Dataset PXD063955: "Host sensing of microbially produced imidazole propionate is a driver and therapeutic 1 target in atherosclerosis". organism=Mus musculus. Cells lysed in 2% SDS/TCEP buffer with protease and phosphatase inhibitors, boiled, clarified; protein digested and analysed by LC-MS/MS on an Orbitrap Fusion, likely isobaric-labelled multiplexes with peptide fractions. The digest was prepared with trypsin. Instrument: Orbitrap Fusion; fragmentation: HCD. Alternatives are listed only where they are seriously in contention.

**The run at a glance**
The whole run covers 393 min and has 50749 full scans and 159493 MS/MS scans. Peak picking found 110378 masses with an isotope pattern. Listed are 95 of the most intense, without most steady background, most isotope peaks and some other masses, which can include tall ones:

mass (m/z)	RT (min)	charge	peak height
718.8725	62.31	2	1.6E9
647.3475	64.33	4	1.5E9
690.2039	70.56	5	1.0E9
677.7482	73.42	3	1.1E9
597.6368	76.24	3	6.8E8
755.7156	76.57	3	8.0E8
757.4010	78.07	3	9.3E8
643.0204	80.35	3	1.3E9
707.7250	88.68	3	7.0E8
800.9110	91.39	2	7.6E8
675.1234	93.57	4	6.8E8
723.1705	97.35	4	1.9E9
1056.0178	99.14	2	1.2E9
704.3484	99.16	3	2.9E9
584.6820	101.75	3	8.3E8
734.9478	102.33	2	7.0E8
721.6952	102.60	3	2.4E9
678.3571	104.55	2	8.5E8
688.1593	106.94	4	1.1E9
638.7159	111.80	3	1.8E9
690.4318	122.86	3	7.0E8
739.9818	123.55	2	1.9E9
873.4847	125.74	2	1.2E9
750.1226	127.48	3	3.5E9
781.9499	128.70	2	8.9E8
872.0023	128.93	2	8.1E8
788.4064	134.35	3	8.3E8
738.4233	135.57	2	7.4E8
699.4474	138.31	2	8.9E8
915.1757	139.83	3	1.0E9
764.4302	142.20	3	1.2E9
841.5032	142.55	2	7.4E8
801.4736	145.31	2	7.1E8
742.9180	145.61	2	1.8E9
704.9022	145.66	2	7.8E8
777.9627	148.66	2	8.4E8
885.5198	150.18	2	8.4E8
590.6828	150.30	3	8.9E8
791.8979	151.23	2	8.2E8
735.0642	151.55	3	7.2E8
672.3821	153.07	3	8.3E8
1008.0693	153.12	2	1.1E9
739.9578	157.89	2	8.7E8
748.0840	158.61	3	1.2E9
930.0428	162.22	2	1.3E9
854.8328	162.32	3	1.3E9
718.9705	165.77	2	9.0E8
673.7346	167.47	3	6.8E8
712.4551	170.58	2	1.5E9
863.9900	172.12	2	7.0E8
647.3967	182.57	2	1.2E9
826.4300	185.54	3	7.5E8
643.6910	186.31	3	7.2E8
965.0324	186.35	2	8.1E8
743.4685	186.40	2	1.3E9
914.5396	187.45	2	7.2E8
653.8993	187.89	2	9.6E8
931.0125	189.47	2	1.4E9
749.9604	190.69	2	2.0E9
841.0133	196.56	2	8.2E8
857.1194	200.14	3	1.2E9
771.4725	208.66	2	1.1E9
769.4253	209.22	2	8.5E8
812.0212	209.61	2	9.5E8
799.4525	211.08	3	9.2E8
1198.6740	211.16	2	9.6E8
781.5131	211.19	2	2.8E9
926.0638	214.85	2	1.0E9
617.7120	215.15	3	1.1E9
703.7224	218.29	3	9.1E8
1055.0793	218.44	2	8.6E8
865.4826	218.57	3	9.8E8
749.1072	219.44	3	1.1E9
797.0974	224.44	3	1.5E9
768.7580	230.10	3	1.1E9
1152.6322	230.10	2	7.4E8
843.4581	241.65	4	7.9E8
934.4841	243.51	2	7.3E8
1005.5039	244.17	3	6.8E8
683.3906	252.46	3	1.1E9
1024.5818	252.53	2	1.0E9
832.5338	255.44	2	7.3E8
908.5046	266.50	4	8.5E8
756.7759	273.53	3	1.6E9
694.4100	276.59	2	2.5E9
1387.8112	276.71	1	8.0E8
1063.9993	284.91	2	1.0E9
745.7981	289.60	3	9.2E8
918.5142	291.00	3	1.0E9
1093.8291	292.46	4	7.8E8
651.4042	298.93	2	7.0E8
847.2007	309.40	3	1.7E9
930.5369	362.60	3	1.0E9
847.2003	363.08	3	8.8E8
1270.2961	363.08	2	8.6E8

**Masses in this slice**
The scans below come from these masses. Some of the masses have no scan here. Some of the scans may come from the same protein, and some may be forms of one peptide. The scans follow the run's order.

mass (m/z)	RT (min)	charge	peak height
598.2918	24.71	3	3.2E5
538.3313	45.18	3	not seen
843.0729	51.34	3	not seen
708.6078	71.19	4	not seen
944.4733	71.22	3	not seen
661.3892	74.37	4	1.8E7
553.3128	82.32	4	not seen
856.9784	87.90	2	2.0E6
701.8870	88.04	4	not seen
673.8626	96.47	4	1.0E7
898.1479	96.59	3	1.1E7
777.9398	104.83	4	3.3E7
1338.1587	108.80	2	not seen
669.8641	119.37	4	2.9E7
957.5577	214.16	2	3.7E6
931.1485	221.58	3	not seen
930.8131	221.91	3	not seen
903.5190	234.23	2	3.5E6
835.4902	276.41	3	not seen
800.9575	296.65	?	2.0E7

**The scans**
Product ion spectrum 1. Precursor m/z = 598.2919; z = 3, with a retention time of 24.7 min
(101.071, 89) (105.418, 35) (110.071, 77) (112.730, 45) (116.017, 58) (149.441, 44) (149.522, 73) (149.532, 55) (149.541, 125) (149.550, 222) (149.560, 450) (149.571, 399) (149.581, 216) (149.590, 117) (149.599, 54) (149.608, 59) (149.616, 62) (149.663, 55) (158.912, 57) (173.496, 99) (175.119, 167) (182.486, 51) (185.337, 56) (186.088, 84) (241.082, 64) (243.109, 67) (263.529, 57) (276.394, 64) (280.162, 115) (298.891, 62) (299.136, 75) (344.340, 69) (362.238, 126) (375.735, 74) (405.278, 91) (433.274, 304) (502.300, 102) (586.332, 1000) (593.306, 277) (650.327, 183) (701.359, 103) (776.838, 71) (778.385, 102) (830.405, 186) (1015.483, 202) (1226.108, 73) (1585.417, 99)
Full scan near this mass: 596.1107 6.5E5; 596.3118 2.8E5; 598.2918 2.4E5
What each peak is: 101.07 (immonium Q) | 175.12 (y1) | 186.09 (int(GQ)) | 243.11 (int(GQG)) | 299.14 (int(PNS)) | 362.24 (b1) | 405.28 (a2) | 433.27 (b2) | 586.33 (y5) | 593.31 (b3) | 650.33 (b4) | 701.36 (y6) | 778.39 (b5) | 830.41 (y7) | 1015.48 (y9)
Rank 1: [TMTpro]-GAC[Carbamidomethyl]GQGQEDPNSLR (99%)
Source protein: Serine protease HTRA1 (Htra1, Q9R118)

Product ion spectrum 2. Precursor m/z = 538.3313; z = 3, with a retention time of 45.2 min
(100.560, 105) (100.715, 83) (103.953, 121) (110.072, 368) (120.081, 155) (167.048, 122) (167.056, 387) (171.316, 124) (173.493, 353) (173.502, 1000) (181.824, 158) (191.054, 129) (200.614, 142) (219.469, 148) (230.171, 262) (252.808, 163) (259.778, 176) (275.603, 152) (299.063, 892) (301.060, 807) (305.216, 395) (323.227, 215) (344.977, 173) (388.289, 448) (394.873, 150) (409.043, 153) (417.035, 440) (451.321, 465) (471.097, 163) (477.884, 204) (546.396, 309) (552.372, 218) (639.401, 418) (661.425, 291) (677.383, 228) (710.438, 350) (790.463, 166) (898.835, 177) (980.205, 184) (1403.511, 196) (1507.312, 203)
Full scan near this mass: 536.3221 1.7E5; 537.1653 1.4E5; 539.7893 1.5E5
What each peak is: 305.22 (intact tag) | 451.32 (y1) | 546.40 (b2) | 552.37 (y2) | 639.40 (y3) | 661.43 (b3) | 710.44 (y4) | 790.46 (b4)
Rank 1: LK[TMTpro]DELASTK[TMTpro] (99%)
Source protein: B-cell receptor-associated protein 31 (Bcap31, Q61335)

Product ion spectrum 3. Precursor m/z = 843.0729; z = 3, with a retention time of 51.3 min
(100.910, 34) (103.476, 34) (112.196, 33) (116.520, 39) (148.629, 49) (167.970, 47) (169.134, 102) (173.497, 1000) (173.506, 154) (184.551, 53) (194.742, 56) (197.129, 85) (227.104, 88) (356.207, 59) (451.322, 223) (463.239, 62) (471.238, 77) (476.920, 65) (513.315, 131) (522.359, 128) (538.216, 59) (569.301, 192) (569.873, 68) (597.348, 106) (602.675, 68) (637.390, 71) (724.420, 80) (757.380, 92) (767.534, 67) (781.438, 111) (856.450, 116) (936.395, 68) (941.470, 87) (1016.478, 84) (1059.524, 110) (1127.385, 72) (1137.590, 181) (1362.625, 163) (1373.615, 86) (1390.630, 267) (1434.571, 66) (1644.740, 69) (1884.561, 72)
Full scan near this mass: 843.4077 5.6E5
What each peak is: 169.13 (int(PV-CO)) | 197.13 (int(PV)) | 227.10 (int(EP)) | 356.21 (b3) | 451.32 (y1) | 471.24 (y6++) | 522.36 (y2) | 569.30 (y8++) | 597.35 (b6) | 637.39 (y3) | 724.42 (y4) | 757.38 (b7) | 781.44 (y5) | 856.45 (b8) | 941.47 (y6) | 1016.48 (b9) | 1137.59 (y8) | 1362.63 (a13) | 1373.62 (b13-NH3) | 1390.63 (b13)
Rank 1: RAQAGLC[Carbamidomethyl]VC[Carbamidomethyl]ASSEPVC[Carbamidomethyl]GSDAK[TMTpro] (99%)
Source protein: Serine protease HTRA1 (Htra1, Q9R118)

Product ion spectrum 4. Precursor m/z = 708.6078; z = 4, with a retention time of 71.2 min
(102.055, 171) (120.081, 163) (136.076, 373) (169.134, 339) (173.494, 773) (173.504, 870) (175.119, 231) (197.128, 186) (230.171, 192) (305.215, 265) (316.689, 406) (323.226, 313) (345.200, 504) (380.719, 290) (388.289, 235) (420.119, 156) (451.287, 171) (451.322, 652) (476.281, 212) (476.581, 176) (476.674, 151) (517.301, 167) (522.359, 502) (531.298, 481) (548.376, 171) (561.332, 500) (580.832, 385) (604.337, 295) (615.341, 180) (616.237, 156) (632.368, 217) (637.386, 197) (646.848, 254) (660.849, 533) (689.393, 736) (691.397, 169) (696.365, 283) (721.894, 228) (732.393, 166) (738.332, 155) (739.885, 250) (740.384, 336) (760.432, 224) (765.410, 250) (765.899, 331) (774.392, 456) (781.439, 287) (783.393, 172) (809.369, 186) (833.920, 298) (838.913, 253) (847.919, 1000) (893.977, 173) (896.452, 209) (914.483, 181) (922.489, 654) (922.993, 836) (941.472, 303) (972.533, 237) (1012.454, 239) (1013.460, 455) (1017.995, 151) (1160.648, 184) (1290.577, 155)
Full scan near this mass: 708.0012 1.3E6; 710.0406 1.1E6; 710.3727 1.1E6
Compared with scan 3, this peptide measures about 304.21 Da heavier. Recurring here: that scan's y1, y2, y3, y5 and y6. Shifted by that mass: scan 3's b8 to 1160.65.
What each peak is: 102.06 (immonium E) | 305.22 (intact tag) | 420.12 (int(C[Carbamidomethyl]GSD)) | 451.29 (b6++) | 451.32 (y1) | 522.36 (y2) | 531.30 (b7++) | 580.83 (b8++) | 637.39 (y3) | 660.85 (b9++) | 696.37 (b10++) | 739.89 (b11++) | 740.38 (b11++ isotope) | 774.39 (b12-H2O++) | 781.44 (y5) | 783.39 (b12++) | 838.91 (b13-H2O++) | 847.92 (b13++) | 896.45 (b14++) | 941.47 (y6) | 1160.65 (b8)
Rank 1: [TMTpro]-RAQAGLC[Carbamidomethyl]VC[Carbamidomethyl]ASSEPVC[Carbamidomethyl]GSDAK[TMTpro] (99%)
Source protein: Serine protease HTRA1 (Htra1, Q9R118)

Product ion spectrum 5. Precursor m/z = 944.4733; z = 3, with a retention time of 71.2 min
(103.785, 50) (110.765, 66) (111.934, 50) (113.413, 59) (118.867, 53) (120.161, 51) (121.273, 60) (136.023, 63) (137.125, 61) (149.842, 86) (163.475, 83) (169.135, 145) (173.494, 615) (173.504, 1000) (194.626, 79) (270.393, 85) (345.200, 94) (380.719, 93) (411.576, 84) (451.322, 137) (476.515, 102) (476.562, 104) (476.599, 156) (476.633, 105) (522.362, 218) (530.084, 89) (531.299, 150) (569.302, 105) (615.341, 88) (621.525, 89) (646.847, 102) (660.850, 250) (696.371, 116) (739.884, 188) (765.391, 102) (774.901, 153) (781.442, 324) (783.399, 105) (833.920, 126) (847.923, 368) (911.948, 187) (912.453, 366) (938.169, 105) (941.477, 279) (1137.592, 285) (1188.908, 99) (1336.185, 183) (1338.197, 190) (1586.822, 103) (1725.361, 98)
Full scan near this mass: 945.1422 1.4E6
Same neutral mass as scan 4, in a different charge state and at about the same time. The peaks in common include that scan's b10++, b11++, b12++, b13++, y1, y2, y5 and y6.
What each peak is: 451.32 (y1) | 522.36 (y2) | 531.30 (b7++) | 569.30 (y8++) | 660.85 (b9++) | 696.37 (b10++) | 739.88 (b11++) | 781.44 (y5) | 783.40 (b12++) | 847.92 (b13++) | 941.48 (y6) | 1137.59 (y8)
Rank 1: [TMTpro]-RAQAGLC[Carbamidomethyl]VC[Carbamidomethyl]ASSEPVC[Carbamidomethyl]GSDAK[TMTpro] (99%)
Source protein: Serine protease HTRA1 (Htra1, Q9R118)

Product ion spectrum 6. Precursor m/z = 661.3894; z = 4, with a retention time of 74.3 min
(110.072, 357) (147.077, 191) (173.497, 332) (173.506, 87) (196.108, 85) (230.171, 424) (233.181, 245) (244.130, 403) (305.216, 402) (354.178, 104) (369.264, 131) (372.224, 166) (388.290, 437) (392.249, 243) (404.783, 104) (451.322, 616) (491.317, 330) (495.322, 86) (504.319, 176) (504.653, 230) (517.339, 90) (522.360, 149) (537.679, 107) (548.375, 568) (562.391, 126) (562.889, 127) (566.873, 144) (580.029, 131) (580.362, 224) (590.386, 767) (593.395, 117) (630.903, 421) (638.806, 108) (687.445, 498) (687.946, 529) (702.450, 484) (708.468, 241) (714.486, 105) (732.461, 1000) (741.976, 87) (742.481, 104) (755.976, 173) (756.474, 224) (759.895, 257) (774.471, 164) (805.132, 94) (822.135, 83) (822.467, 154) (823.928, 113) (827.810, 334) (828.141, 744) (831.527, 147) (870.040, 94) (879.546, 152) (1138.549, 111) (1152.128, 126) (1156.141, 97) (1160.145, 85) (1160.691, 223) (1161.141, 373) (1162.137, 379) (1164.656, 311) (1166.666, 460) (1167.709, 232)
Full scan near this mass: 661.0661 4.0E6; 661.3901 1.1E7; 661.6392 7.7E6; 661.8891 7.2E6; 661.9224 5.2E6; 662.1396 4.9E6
What each peak is: 305.22 (intact tag) | 369.26 (b1++) | 451.32 (y1) | 562.89 (y4++) | 759.90 (b7++) | 823.93 (b8++)
Rank 1: [TMTpro]-K[TMTpro]YMEENDQLK[TMTpro]K[TMTpro] (90%)
Source protein: B-cell receptor-associated protein 31 (Bcap31, Q61335)

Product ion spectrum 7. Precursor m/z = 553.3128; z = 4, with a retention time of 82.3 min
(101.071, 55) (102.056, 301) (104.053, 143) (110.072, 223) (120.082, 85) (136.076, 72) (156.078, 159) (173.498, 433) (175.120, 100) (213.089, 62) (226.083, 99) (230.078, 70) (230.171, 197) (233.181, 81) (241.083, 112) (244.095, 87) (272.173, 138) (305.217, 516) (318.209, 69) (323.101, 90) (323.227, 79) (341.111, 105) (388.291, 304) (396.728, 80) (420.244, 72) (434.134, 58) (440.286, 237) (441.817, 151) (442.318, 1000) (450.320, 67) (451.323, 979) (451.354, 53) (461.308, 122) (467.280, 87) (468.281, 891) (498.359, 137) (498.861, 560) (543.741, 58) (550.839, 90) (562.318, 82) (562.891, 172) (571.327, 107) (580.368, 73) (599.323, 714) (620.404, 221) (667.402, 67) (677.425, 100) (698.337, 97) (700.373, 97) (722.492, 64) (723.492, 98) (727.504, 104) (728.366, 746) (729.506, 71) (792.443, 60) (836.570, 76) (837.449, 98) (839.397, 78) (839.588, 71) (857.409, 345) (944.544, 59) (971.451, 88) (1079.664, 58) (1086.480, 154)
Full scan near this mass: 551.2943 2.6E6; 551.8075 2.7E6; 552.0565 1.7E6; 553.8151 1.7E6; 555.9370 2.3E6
What each peak is: 101.07 (immonium Q) | 102.06 (immonium E) | 104.05 (immonium M) | 136.08 (immonium Y) | 226.08 (int(EN-H2O)) | 230.08 (int(ND)) | 244.10 (int(EN)) | 305.22 (intact tag) | 440.29 (a1) | 442.32 (y2++) | 451.32 (y1) | 468.28 (b1) | 498.86 (y3++) | 562.89 (y4++) | 571.33 (a2) | 599.32 (b2) | 620.40 (y5++) | 677.43 (y6++) | 700.37 (a3) | 728.37 (b3) | 839.40 (b4-H2O) | 857.41 (b4) | 971.45 (b5) | 1086.48 (b6)
Rank 1: [TMTpro]-YMEENDQLK[TMTpro]K[TMTpro] (99%)
Source protein: B-cell receptor-associated protein 31 (Bcap31, Q61335)

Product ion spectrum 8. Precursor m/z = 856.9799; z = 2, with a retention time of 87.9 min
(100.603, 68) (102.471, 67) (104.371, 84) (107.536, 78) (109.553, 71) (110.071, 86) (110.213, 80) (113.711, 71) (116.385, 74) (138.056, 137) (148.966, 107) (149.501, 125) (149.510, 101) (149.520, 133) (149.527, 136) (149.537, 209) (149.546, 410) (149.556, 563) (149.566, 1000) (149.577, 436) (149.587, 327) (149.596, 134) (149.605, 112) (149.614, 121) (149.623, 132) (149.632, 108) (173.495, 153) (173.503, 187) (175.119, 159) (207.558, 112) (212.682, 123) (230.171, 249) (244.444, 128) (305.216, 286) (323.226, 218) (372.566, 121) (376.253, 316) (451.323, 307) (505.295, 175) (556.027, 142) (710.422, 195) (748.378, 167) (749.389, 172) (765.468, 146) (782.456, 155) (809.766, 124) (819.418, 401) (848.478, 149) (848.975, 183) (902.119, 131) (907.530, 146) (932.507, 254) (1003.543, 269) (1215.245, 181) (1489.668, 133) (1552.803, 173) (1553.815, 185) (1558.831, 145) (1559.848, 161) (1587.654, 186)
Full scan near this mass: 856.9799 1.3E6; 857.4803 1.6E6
What each peak is: 305.22 (intact tag) | 376.25 (b1) | 451.32 (y1) | 505.30 (b2) | 710.42 (y3) | 748.38 (b4) | 819.42 (b5) | 848.48 (parent-NH3++) | 848.98 (parent-NH3++ isotope) | 932.51 (b6) | 1003.54 (b7)
Rank 1: [TMTpro]-AENEALAMQK[TMTpro] (99%)
Source protein: B-cell receptor-associated protein 31 (Bcap31, Q61335)

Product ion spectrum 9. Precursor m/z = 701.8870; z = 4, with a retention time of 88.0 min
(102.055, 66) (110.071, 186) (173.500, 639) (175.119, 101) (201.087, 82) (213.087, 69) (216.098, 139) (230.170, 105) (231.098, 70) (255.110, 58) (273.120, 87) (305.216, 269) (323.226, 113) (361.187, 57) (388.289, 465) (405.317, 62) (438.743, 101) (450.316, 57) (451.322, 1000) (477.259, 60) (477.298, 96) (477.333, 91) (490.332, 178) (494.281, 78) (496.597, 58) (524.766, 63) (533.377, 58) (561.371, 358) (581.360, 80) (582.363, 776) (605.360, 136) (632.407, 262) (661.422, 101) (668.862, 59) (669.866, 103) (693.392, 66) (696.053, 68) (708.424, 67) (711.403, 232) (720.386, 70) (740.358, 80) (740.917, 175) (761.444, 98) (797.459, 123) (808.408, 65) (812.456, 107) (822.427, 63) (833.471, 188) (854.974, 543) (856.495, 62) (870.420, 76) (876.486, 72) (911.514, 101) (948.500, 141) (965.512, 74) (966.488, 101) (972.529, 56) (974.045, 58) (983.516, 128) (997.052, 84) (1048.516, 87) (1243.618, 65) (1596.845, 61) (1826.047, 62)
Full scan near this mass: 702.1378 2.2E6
What each peak is: 102.06 (immonium E) | 201.09 (int(AE)) | 213.09 (int(TE-H2O)) | 216.10 (int(NT)) | 231.10 (int(TE)) | 255.11 (int(GNT-H2O)) | 273.12 (int(GNT)) | 305.22 (intact tag) | 405.32 (a1) | 438.74 (b6++) | 451.32 (y1) | 490.33 (b2) | 494.28 (b9+++) | 524.77 (b8++) | 533.38 (a3) | 561.37 (b3) | 582.36 (y2) | 605.36 (int(GDK[TMTpro])) | 632.41 (b4) | 661.42 (int(DK[TMTpro]L)) | 693.39 (y3-H2O) | 711.40 (y3) | 720.39 (int(DGDK[TMTpro])) | 740.92 (b9++) | 761.44 (b5) | 797.46 (b10++) | 812.46 (y4) | 854.97 (b11++) | 876.49 (b6) | 911.51 (b12++) | 965.51 (y6-H2O) | 966.49 (y6-NH3) | 983.52 (y6) | 997.05 (b14++) | 1048.52 (b8)
Rank 1: K[TMTpro]GAAEDGDK[TMTpro]LDIGNTEMK[TMTpro] (85%) or [TMTpro]-KGAAEDGDK[TMTpro]LDIGNTEMK[TMTpro] (10%)
Localization is not certain.
Source protein: B-cell receptor-associated protein 31 (Bcap31, Q61335)

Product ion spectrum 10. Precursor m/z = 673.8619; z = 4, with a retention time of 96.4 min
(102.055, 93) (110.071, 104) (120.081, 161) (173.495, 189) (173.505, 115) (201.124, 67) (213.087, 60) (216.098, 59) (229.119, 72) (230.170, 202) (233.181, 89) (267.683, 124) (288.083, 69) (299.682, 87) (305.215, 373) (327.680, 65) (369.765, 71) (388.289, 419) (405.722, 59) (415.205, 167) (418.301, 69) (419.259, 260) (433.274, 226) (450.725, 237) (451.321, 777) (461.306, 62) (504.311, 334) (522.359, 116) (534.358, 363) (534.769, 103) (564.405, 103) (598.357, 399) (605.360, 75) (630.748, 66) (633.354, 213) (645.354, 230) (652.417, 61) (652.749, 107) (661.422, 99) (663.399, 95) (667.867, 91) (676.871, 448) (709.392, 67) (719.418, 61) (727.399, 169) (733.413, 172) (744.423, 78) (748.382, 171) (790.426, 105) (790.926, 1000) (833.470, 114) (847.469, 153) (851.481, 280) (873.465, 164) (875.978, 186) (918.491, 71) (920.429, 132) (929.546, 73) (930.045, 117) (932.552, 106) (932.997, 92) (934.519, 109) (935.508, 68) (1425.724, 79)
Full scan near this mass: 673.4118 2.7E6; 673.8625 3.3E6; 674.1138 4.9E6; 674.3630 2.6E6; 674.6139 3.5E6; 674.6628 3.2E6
What each peak is: 102.06 (immonium E) | 201.12 (int(LD-CO)) | 216.10 (int(NT)) | 229.12 (int(LD)) | 267.68 (y2-CH4SO++) | 288.08 (int(DGD)) | 299.68 (y2++) | 305.22 (intact tag) | 405.72 (y4-H2O++) | 433.27 (b2) | 451.32 (y1) | 504.31 (b3) | 534.36 (y2-CH4SO) | 598.36 (y2) | 605.36 (a4) | 633.35 (b4) | 661.42 (int(DK[TMTpro]L)) | 663.40 (y3-CH4SO) | 667.87 (b8-H2O++) | 676.87 (b8++) | 709.39 (y3-H2O) | 727.40 (y3) | 733.41 (b9++) | 748.38 (b5) | 790.93 (b10++) | 847.47 (b11++) | 875.98 (b12++) | 920.43 (b7) | 933.00 (b13++) | 935.51 (y6-CH4SO)
Rank 1: [TMTpro]-GAAEDGDK[TMTpro]LDIGNTEM[Oxidation]K[TMTpro] (99%)
Source protein: B-cell receptor-associated protein 31 (Bcap31, Q61335)

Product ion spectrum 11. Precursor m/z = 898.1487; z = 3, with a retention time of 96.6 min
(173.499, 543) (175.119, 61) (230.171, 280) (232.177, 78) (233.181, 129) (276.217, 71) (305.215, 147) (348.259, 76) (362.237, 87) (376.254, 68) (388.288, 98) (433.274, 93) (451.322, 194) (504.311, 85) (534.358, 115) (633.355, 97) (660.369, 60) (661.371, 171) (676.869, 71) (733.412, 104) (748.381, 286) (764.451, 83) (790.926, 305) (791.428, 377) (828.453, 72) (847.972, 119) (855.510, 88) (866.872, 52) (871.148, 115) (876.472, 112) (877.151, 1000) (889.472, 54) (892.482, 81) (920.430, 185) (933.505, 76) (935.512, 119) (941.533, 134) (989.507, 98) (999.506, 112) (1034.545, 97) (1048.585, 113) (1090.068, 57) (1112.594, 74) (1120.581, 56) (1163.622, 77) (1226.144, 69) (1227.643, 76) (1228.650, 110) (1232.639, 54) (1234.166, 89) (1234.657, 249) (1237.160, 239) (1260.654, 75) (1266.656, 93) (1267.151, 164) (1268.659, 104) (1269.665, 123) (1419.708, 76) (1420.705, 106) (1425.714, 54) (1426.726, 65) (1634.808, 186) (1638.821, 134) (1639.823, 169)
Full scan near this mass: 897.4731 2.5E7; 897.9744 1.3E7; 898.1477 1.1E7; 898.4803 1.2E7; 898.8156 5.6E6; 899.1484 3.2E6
The same neutral mass as scan 10, in a different charge state and at about the same time. The peaks in common include that scan's b3, b4, b5, b7, b8++, b9++, b10++ and y1.
What each peak is: 305.22 (intact tag) | 362.24 (b1) | 433.27 (b2) | 451.32 (y1) | 504.31 (b3) | 534.36 (y2-CH4SO) | 633.36 (b4) | 676.87 (b8++) | 733.41 (b9++) | 748.38 (b5) | 764.45 (y4-CH4SO) | 790.93 (b10++) | 791.43 (b10++ isotope) | 828.45 (y4) | 892.48 (parent-NH3+++) | 920.43 (b7) | 935.51 (y11-H2O++) | 999.51 (y6) | 1112.59 (y7) | 1163.62 (y8-CH4SO)
Rank 1: [TMTpro]-GAAEDGDK[TMTpro]LDIGNTEM[Oxidation]K[TMTpro] (99%)
Source protein: B-cell receptor-associated protein 31 (Bcap31, Q61335)

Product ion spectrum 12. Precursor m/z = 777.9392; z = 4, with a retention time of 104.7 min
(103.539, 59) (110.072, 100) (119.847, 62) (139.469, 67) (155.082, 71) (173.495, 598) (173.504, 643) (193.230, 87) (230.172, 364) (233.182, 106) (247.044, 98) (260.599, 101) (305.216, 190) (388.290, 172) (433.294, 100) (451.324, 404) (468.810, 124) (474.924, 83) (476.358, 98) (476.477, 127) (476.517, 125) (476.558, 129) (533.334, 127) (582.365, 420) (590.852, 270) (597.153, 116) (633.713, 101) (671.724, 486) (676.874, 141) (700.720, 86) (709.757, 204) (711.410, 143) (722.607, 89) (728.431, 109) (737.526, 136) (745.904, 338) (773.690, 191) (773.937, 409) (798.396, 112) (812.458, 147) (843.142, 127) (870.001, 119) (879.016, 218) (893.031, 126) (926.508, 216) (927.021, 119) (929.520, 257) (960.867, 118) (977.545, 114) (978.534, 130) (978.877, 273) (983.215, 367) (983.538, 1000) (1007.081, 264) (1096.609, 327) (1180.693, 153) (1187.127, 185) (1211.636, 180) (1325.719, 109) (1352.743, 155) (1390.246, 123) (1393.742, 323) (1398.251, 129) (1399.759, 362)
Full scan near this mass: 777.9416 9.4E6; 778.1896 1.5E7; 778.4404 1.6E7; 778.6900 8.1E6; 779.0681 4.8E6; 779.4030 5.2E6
Against scan 9, the neutral mass is about 304.21 Da heavier. Recurring here: scan 9's y1, y2, y3, y4 and y6. Shifted by that mass, divided by the ion's charge: scan 9's b6 to 1180.69, b6++ to 590.85, b8 to 1352.74, b8++ to 676.87, b9++ to 893.03.
What each peak is: 305.22 (intact tag) | 433.29 (b3++) | 451.32 (y1) | 468.81 (b4++) | 533.33 (b5++) | 582.37 (y2) | 590.85 (b6++) | 671.72 (b11+++) | 676.87 (b8++) | 711.41 (y3) | 728.43 (b13+++) | 737.53 (b1) | 773.69 (parent-NH3++++) | 773.94 (parent-NH3++++ isotope) | 812.46 (y4) | 843.14 (b16+++) | 870.00 (y10-H2O++) | 879.02 (y10++) | 893.03 (b9++) | 926.51 (y5) | 983.54 (y6) | 1007.08 (b11++) | 1096.61 (y7) | 1180.69 (b6) | 1211.64 (y8) | 1352.74 (b8)
Rank 1: [TMTpro]-K[TMTpro]GAAEDGDK[TMTpro]LDIGNTEMK[TMTpro] (99%)
Source protein: B-cell receptor-associated protein 31 (Bcap31, Q61335)

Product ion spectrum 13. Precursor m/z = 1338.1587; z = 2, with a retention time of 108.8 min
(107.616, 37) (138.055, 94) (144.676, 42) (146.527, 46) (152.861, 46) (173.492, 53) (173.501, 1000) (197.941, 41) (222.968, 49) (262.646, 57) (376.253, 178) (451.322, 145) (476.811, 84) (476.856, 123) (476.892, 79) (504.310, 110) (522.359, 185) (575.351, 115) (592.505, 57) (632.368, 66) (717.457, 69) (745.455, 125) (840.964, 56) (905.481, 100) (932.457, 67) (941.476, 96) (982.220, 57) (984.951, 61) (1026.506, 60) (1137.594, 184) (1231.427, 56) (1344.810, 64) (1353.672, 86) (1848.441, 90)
Relative to scan 3, the neutral mass is about 148.11 Da heavier. Shared peaks include scan 3's y1, y2, y6 and y8. Moved by the same mass: scan 3's b3 to 504.31 (b2 here), b6 to 745.46 (b5 here), b7 to 905.48 (b6 here).
What each peak is: 376.25 (b1) | 451.32 (y1) | 504.31 (b2) | 522.36 (y2) | 575.35 (b3) | 632.37 (b4) | 717.46 (a5) | 745.46 (b5) | 905.48 (b6) | 941.48 (y6) | 1137.59 (y8) | 1353.67 (y10)
Rank 1: [TMTpro]-AQAGLC[Carbamidomethyl]VC[Carbamidomethyl]ASSEPVC[Carbamidomethyl]GSDAK[TMTpro] (99%)
Source protein: Serine protease HTRA1 (Htra1, Q9R118)

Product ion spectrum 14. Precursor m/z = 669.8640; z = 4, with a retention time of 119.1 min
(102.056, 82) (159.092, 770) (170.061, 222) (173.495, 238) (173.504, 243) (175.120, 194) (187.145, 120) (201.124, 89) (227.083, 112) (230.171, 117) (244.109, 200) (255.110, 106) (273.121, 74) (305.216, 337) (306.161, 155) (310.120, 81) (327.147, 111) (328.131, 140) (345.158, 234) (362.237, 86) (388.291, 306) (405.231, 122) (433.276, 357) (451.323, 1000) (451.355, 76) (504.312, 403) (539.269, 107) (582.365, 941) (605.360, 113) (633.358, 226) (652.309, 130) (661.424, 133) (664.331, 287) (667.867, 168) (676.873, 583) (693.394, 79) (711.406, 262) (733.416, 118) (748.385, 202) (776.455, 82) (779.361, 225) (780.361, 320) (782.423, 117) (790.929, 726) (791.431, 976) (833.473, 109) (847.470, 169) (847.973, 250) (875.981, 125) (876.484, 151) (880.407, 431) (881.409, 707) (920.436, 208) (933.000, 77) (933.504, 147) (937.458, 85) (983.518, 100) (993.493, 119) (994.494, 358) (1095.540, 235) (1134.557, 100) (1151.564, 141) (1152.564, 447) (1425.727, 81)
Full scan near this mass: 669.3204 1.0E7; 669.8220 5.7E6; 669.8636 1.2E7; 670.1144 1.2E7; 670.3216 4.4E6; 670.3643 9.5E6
Against scan 10, the neutral mass is about 15.99 Da lighter. The peaks in common include that scan's b7, b8++, b9++, b10++, b11++, b12++, b13++ and y1. Shifted by that mass: that scan's y2 to 582.37, y3 to 711.41.
What each peak is: 102.06 (immonium E) | 255.11 (int(GNT-H2O)) | 273.12 (int(GNT)) | 305.22 (intact tag) | 362.24 (b1) | 433.28 (b2) | 451.32 (y1) | 504.31 (b3) | 582.37 (y2) | 605.36 (a4) | 633.36 (b4) | 661.42 (int(DK[TMTpro]L)) | 667.87 (b8-H2O++) | 676.87 (b8++) | 693.39 (y3-H2O) | 711.41 (y3) | 733.42 (b9++) | 748.39 (b5) | 776.46 (int(DK[TMTpro]LD)) | 782.42 (b10-NH3++) | 790.93 (b10++) | 791.43 (b10++ isotope) | 847.47 (b11++) | 847.97 (b11++ isotope) | 875.98 (b12++) | 876.48 (b12++ isotope) | 920.44 (b7) | 933.00 (b13++) | 933.50 (b13++ isotope) | 983.52 (y6)
Rank 1: [TMTpro]-GAAEDGDK[TMTpro]LDIGNTEMK[TMTpro] (99%)
Source protein: B-cell receptor-associated protein 31 (Bcap31, Q61335)

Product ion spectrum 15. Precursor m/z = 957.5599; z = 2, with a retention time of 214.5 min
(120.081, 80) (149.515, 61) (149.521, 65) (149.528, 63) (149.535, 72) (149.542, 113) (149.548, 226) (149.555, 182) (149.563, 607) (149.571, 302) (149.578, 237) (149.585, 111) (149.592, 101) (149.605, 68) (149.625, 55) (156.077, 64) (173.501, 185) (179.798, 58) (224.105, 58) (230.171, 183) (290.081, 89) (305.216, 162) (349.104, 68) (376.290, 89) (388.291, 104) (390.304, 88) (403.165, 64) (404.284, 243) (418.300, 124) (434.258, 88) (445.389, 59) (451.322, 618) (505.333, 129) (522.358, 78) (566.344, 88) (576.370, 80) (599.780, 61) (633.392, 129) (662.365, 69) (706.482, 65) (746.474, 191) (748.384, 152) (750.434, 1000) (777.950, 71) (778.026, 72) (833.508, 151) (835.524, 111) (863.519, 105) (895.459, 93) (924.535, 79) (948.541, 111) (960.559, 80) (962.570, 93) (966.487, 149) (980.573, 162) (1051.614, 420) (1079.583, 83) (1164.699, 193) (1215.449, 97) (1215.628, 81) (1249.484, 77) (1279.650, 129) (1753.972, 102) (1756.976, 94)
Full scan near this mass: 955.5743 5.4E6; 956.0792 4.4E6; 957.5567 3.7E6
What each peak is: 120.08 (immonium F) | 305.22 (intact tag) | 376.29 (a1) | 404.28 (b1) | 451.32 (y1) | 505.33 (b2) | 566.34 (y2) | 576.37 (b3) | 633.39 (b4) | 746.47 (b5) | 750.43 (y4) | 833.51 (b6) | 863.52 (y5) | 962.57 (b7-H2O) | 980.57 (b7) | 1051.61 (b8) | 1164.70 (b9)
Rank 1: [TMTpro]-VTAGISFAIPSDK[TMTpro] (99%)
Source protein: Serine protease HTRA1 (Htra1, Q9R118)
Probable second peptide in the scan: [TMTpro]-EQADFAIEALAK[TMTpro] (2+), giving 522.36 (y2) | 706.48 (y4) | 748.38 (b4) | 835.52 (y5) | 966.49 (b6) | 1279.65 (b9)

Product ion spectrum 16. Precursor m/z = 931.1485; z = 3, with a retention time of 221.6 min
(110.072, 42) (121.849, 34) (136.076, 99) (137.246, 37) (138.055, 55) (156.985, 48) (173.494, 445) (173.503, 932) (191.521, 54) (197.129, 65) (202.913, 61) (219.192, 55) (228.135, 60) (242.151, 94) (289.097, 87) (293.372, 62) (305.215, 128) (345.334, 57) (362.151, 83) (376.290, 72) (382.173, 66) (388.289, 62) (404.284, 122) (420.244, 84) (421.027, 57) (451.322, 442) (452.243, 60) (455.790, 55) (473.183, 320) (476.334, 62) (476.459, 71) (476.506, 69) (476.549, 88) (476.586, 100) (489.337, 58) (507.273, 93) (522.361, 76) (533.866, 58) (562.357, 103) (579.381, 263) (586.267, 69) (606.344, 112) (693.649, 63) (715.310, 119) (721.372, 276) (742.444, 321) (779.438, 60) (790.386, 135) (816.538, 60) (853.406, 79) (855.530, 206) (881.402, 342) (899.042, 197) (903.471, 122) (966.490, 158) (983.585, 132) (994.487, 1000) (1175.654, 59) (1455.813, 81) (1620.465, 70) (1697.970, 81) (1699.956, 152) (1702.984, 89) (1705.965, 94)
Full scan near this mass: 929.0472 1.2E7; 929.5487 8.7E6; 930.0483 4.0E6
What each peak is: 136.08 (immonium Y) | 305.22 (intact tag) | 420.24 (b1) | 451.32 (y1) | 473.18 (int(PSC[Carbamidomethyl]Q)) | 507.27 (b2) | 562.36 (y2-NH3) | 579.38 (y2) | 586.27 (int(PSC[Carbamidomethyl]QL)) | 606.34 (b3) | 715.31 (int(PSC[Carbamidomethyl]QLE)) | 721.37 (b4) | 742.44 (y3) | 853.41 (a5) | 855.53 (y4) | 881.40 (b5) | 966.49 (a6) | 983.59 (y5) | 994.49 (b6)
Rank 1: [TMTpro]-DSVDC[Carbamidomethyl]LPSC[Carbamidomethyl]QLEVQLYQK[TMTpro] via the M+1 peak (99%)
Source protein: Kinetochore protein Nuf2 (Nuf2, Q99P69)

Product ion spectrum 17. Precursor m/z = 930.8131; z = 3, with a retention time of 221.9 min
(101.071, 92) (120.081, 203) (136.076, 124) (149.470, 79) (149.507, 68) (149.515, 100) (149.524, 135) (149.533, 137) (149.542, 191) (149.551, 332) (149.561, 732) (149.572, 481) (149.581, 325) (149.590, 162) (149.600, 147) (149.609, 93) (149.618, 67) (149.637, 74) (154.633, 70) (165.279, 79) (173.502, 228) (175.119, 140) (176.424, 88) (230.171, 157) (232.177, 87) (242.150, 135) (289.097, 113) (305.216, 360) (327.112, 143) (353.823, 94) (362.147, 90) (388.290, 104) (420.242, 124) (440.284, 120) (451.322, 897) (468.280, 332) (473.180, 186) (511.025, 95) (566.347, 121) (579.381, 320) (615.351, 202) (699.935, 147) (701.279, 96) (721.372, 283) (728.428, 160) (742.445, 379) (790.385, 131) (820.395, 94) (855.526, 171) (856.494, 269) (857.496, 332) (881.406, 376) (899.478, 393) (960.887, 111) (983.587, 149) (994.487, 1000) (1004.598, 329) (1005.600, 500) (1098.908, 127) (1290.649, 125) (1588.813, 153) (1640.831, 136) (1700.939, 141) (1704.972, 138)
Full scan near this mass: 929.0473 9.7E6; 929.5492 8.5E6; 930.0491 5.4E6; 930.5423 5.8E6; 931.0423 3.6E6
What each peak is: 101.07 (immonium Q) | 136.08 (immonium Y) | 305.22 (intact tag) | 420.24 (b1) | 451.32 (y1) | 473.18 (int(PSC[Carbamidomethyl]Q)) | 579.38 (y2) | 721.37 (b4) | 742.45 (y3) | 855.53 (y4) | 881.41 (b5) | 983.59 (y5) | 994.49 (b6)
Rank 1: [TMTpro]-DSVDC[Carbamidomethyl]LPSC[Carbamidomethyl]QLEVQLYQK[TMTpro] (99%)
Source protein: Kinetochore protein Nuf2 (Nuf2, Q99P69)

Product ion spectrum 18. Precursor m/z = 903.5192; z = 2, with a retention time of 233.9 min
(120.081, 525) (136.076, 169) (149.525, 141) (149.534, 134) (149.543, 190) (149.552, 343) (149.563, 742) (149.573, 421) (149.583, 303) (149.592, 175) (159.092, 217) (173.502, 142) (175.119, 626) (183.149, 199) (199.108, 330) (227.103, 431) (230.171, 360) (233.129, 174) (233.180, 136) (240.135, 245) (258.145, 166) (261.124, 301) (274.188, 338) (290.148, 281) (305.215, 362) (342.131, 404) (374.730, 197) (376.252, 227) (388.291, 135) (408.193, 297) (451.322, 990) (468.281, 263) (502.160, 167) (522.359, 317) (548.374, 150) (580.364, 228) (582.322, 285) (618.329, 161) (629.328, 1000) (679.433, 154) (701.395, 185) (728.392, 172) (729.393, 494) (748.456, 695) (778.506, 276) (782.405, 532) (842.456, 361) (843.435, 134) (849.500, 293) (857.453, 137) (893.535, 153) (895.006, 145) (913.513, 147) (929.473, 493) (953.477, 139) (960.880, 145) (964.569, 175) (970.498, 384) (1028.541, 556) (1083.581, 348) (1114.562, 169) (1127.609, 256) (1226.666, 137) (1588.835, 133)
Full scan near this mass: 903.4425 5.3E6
What each peak is: 120.08 (immonium F) | 136.08 (immonium Y) | 305.22 (intact tag) | 451.32 (y1) | 468.28 (b1) | 580.36 (y2) | 582.32 (b2) | 679.43 (y3) | 701.40 (a3) | 729.39 (b3) | 778.51 (y4) | 893.54 (y5) | 895.01 (parent-NH3++) | 913.51 (b5) | 964.57 (y6) | 1028.54 (b6) | 1127.61 (b7)
Rank 1: [TMTpro]-YNFIADVVEK[TMTpro] (99%)
Source protein: Serine protease HTRA1 (Htra1, Q9R118) (or a close relative)

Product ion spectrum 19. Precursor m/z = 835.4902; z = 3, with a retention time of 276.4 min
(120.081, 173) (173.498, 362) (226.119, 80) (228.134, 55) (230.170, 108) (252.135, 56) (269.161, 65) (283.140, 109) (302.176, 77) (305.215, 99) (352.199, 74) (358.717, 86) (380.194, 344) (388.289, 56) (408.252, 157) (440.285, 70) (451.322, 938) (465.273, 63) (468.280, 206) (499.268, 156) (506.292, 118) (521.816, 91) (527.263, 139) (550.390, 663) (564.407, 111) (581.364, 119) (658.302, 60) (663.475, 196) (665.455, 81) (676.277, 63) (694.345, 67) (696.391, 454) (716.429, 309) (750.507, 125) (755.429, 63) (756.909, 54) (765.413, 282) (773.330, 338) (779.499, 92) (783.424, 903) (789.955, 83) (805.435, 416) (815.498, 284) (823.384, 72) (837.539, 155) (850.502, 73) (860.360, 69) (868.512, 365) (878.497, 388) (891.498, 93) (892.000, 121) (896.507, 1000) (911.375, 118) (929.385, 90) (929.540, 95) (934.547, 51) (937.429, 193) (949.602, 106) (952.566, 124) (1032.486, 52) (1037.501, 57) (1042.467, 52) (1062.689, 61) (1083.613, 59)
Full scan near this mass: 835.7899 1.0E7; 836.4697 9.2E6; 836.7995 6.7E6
What each peak is: 305.22 (intact tag) | 451.32 (y1) | 506.29 (b3) | 564.41 (y2) | 665.46 (y3) | 716.43 (b5) | 779.50 (y4) | 815.50 (b6) | 929.54 (b7) | 949.60 (y6) | 1062.69 (y7)
Rank 1: [TMTpro]-SGGPLVNLDGEVIGINTLK[TMTpro] (99%)
Source protein: Serine protease HTRA1 (Htra1, Q9R118) (or a close relative)

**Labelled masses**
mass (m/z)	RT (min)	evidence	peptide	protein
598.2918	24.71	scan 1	[TMTpro]-GAC[Carbamidomethyl]GQGQEDPNSLR	Htra1
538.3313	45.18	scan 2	LK[TMTpro]DELASTK[TMTpro]	Bcap31
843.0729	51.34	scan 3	RAQAGLC[Carbamidomethyl]VC[Carbamidomethyl]ASSEPVC[Carbamidomethyl]GSDAK[TMTpro]	Htra1
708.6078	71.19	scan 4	[TMTpro]-RAQAGLC[Carbamidomethyl]VC[Carbamidomethyl]ASSEPVC[Carbamidomethyl]GSDAK[TMTpro]	Htra1
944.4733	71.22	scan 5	[TMTpro]-RAQAGLC[Carbamidomethyl]VC[Carbamidomethyl]ASSEPVC[Carbamidomethyl]GSDAK[TMTpro]	Htra1
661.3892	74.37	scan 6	[TMTpro]-K[TMTpro]YMEENDQLK[TMTpro]K[TMTpro]	Bcap31
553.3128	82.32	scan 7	[TMTpro]-YMEENDQLK[TMTpro]K[TMTpro]	Bcap31
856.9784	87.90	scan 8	[TMTpro]-AENEALAMQK[TMTpro]	Bcap31
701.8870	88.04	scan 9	K[TMTpro]GAAEDGDK[TMTpro]LDIGNTEMK[TMTpro] (site uncertain)	Bcap31
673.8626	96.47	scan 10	[TMTpro]-GAAEDGDK[TMTpro]LDIGNTEM[Oxidation]K[TMTpro]	Bcap31
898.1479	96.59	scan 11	[TMTpro]-GAAEDGDK[TMTpro]LDIGNTEM[Oxidation]K[TMTpro]	Bcap31
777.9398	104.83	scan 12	[TMTpro]-K[TMTpro]GAAEDGDK[TMTpro]LDIGNTEMK[TMTpro]	Bcap31
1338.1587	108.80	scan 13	[TMTpro]-AQAGLC[Carbamidomethyl]VC[Carbamidomethyl]ASSEPVC[Carbamidomethyl]GSDAK[TMTpro]	Htra1
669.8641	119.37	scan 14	[TMTpro]-GAAEDGDK[TMTpro]LDIGNTEMK[TMTpro]	Bcap31
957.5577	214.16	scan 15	[TMTpro]-VTAGISFAIPSDK[TMTpro]	Htra1
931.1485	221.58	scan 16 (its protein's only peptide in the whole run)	[TMTpro]-DSVDC[Carbamidomethyl]LPSC[Carbamidomethyl]QLEVQLYQK[TMTpro] via the M+1 peak	Nuf2 (rests on one peptide)
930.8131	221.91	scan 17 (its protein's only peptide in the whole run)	[TMTpro]-DSVDC[Carbamidomethyl]LPSC[Carbamidomethyl]QLEVQLYQK[TMTpro]	Nuf2 (rests on one peptide)
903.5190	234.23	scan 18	[TMTpro]-YNFIADVVEK[TMTpro]	Htra1 (or a close relative)
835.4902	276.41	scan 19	[TMTpro]-SGGPLVNLDGEVIGINTLK[TMTpro]	Htra1 (or a close relative)
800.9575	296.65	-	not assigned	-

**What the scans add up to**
- Scans 1, 3, 4, 5, 13, 15, 18 and 19: 6 peptides of Serine protease HTRA1 (Htra1, Q9R118). These scans cover residues 104-124, 153-166, 169-178 and 328-359 of its 480 residues. 2 of the peptides could also come from a close relative.
- Scans 2, 6, 7, 8, 9, 10, 11, 12 and 14: 6 peptides of B-cell receptor-associated protein 31 (Bcap31, Q61335). These scans cover residues 149-176, 190-198 and 204-213 of its 245 residues.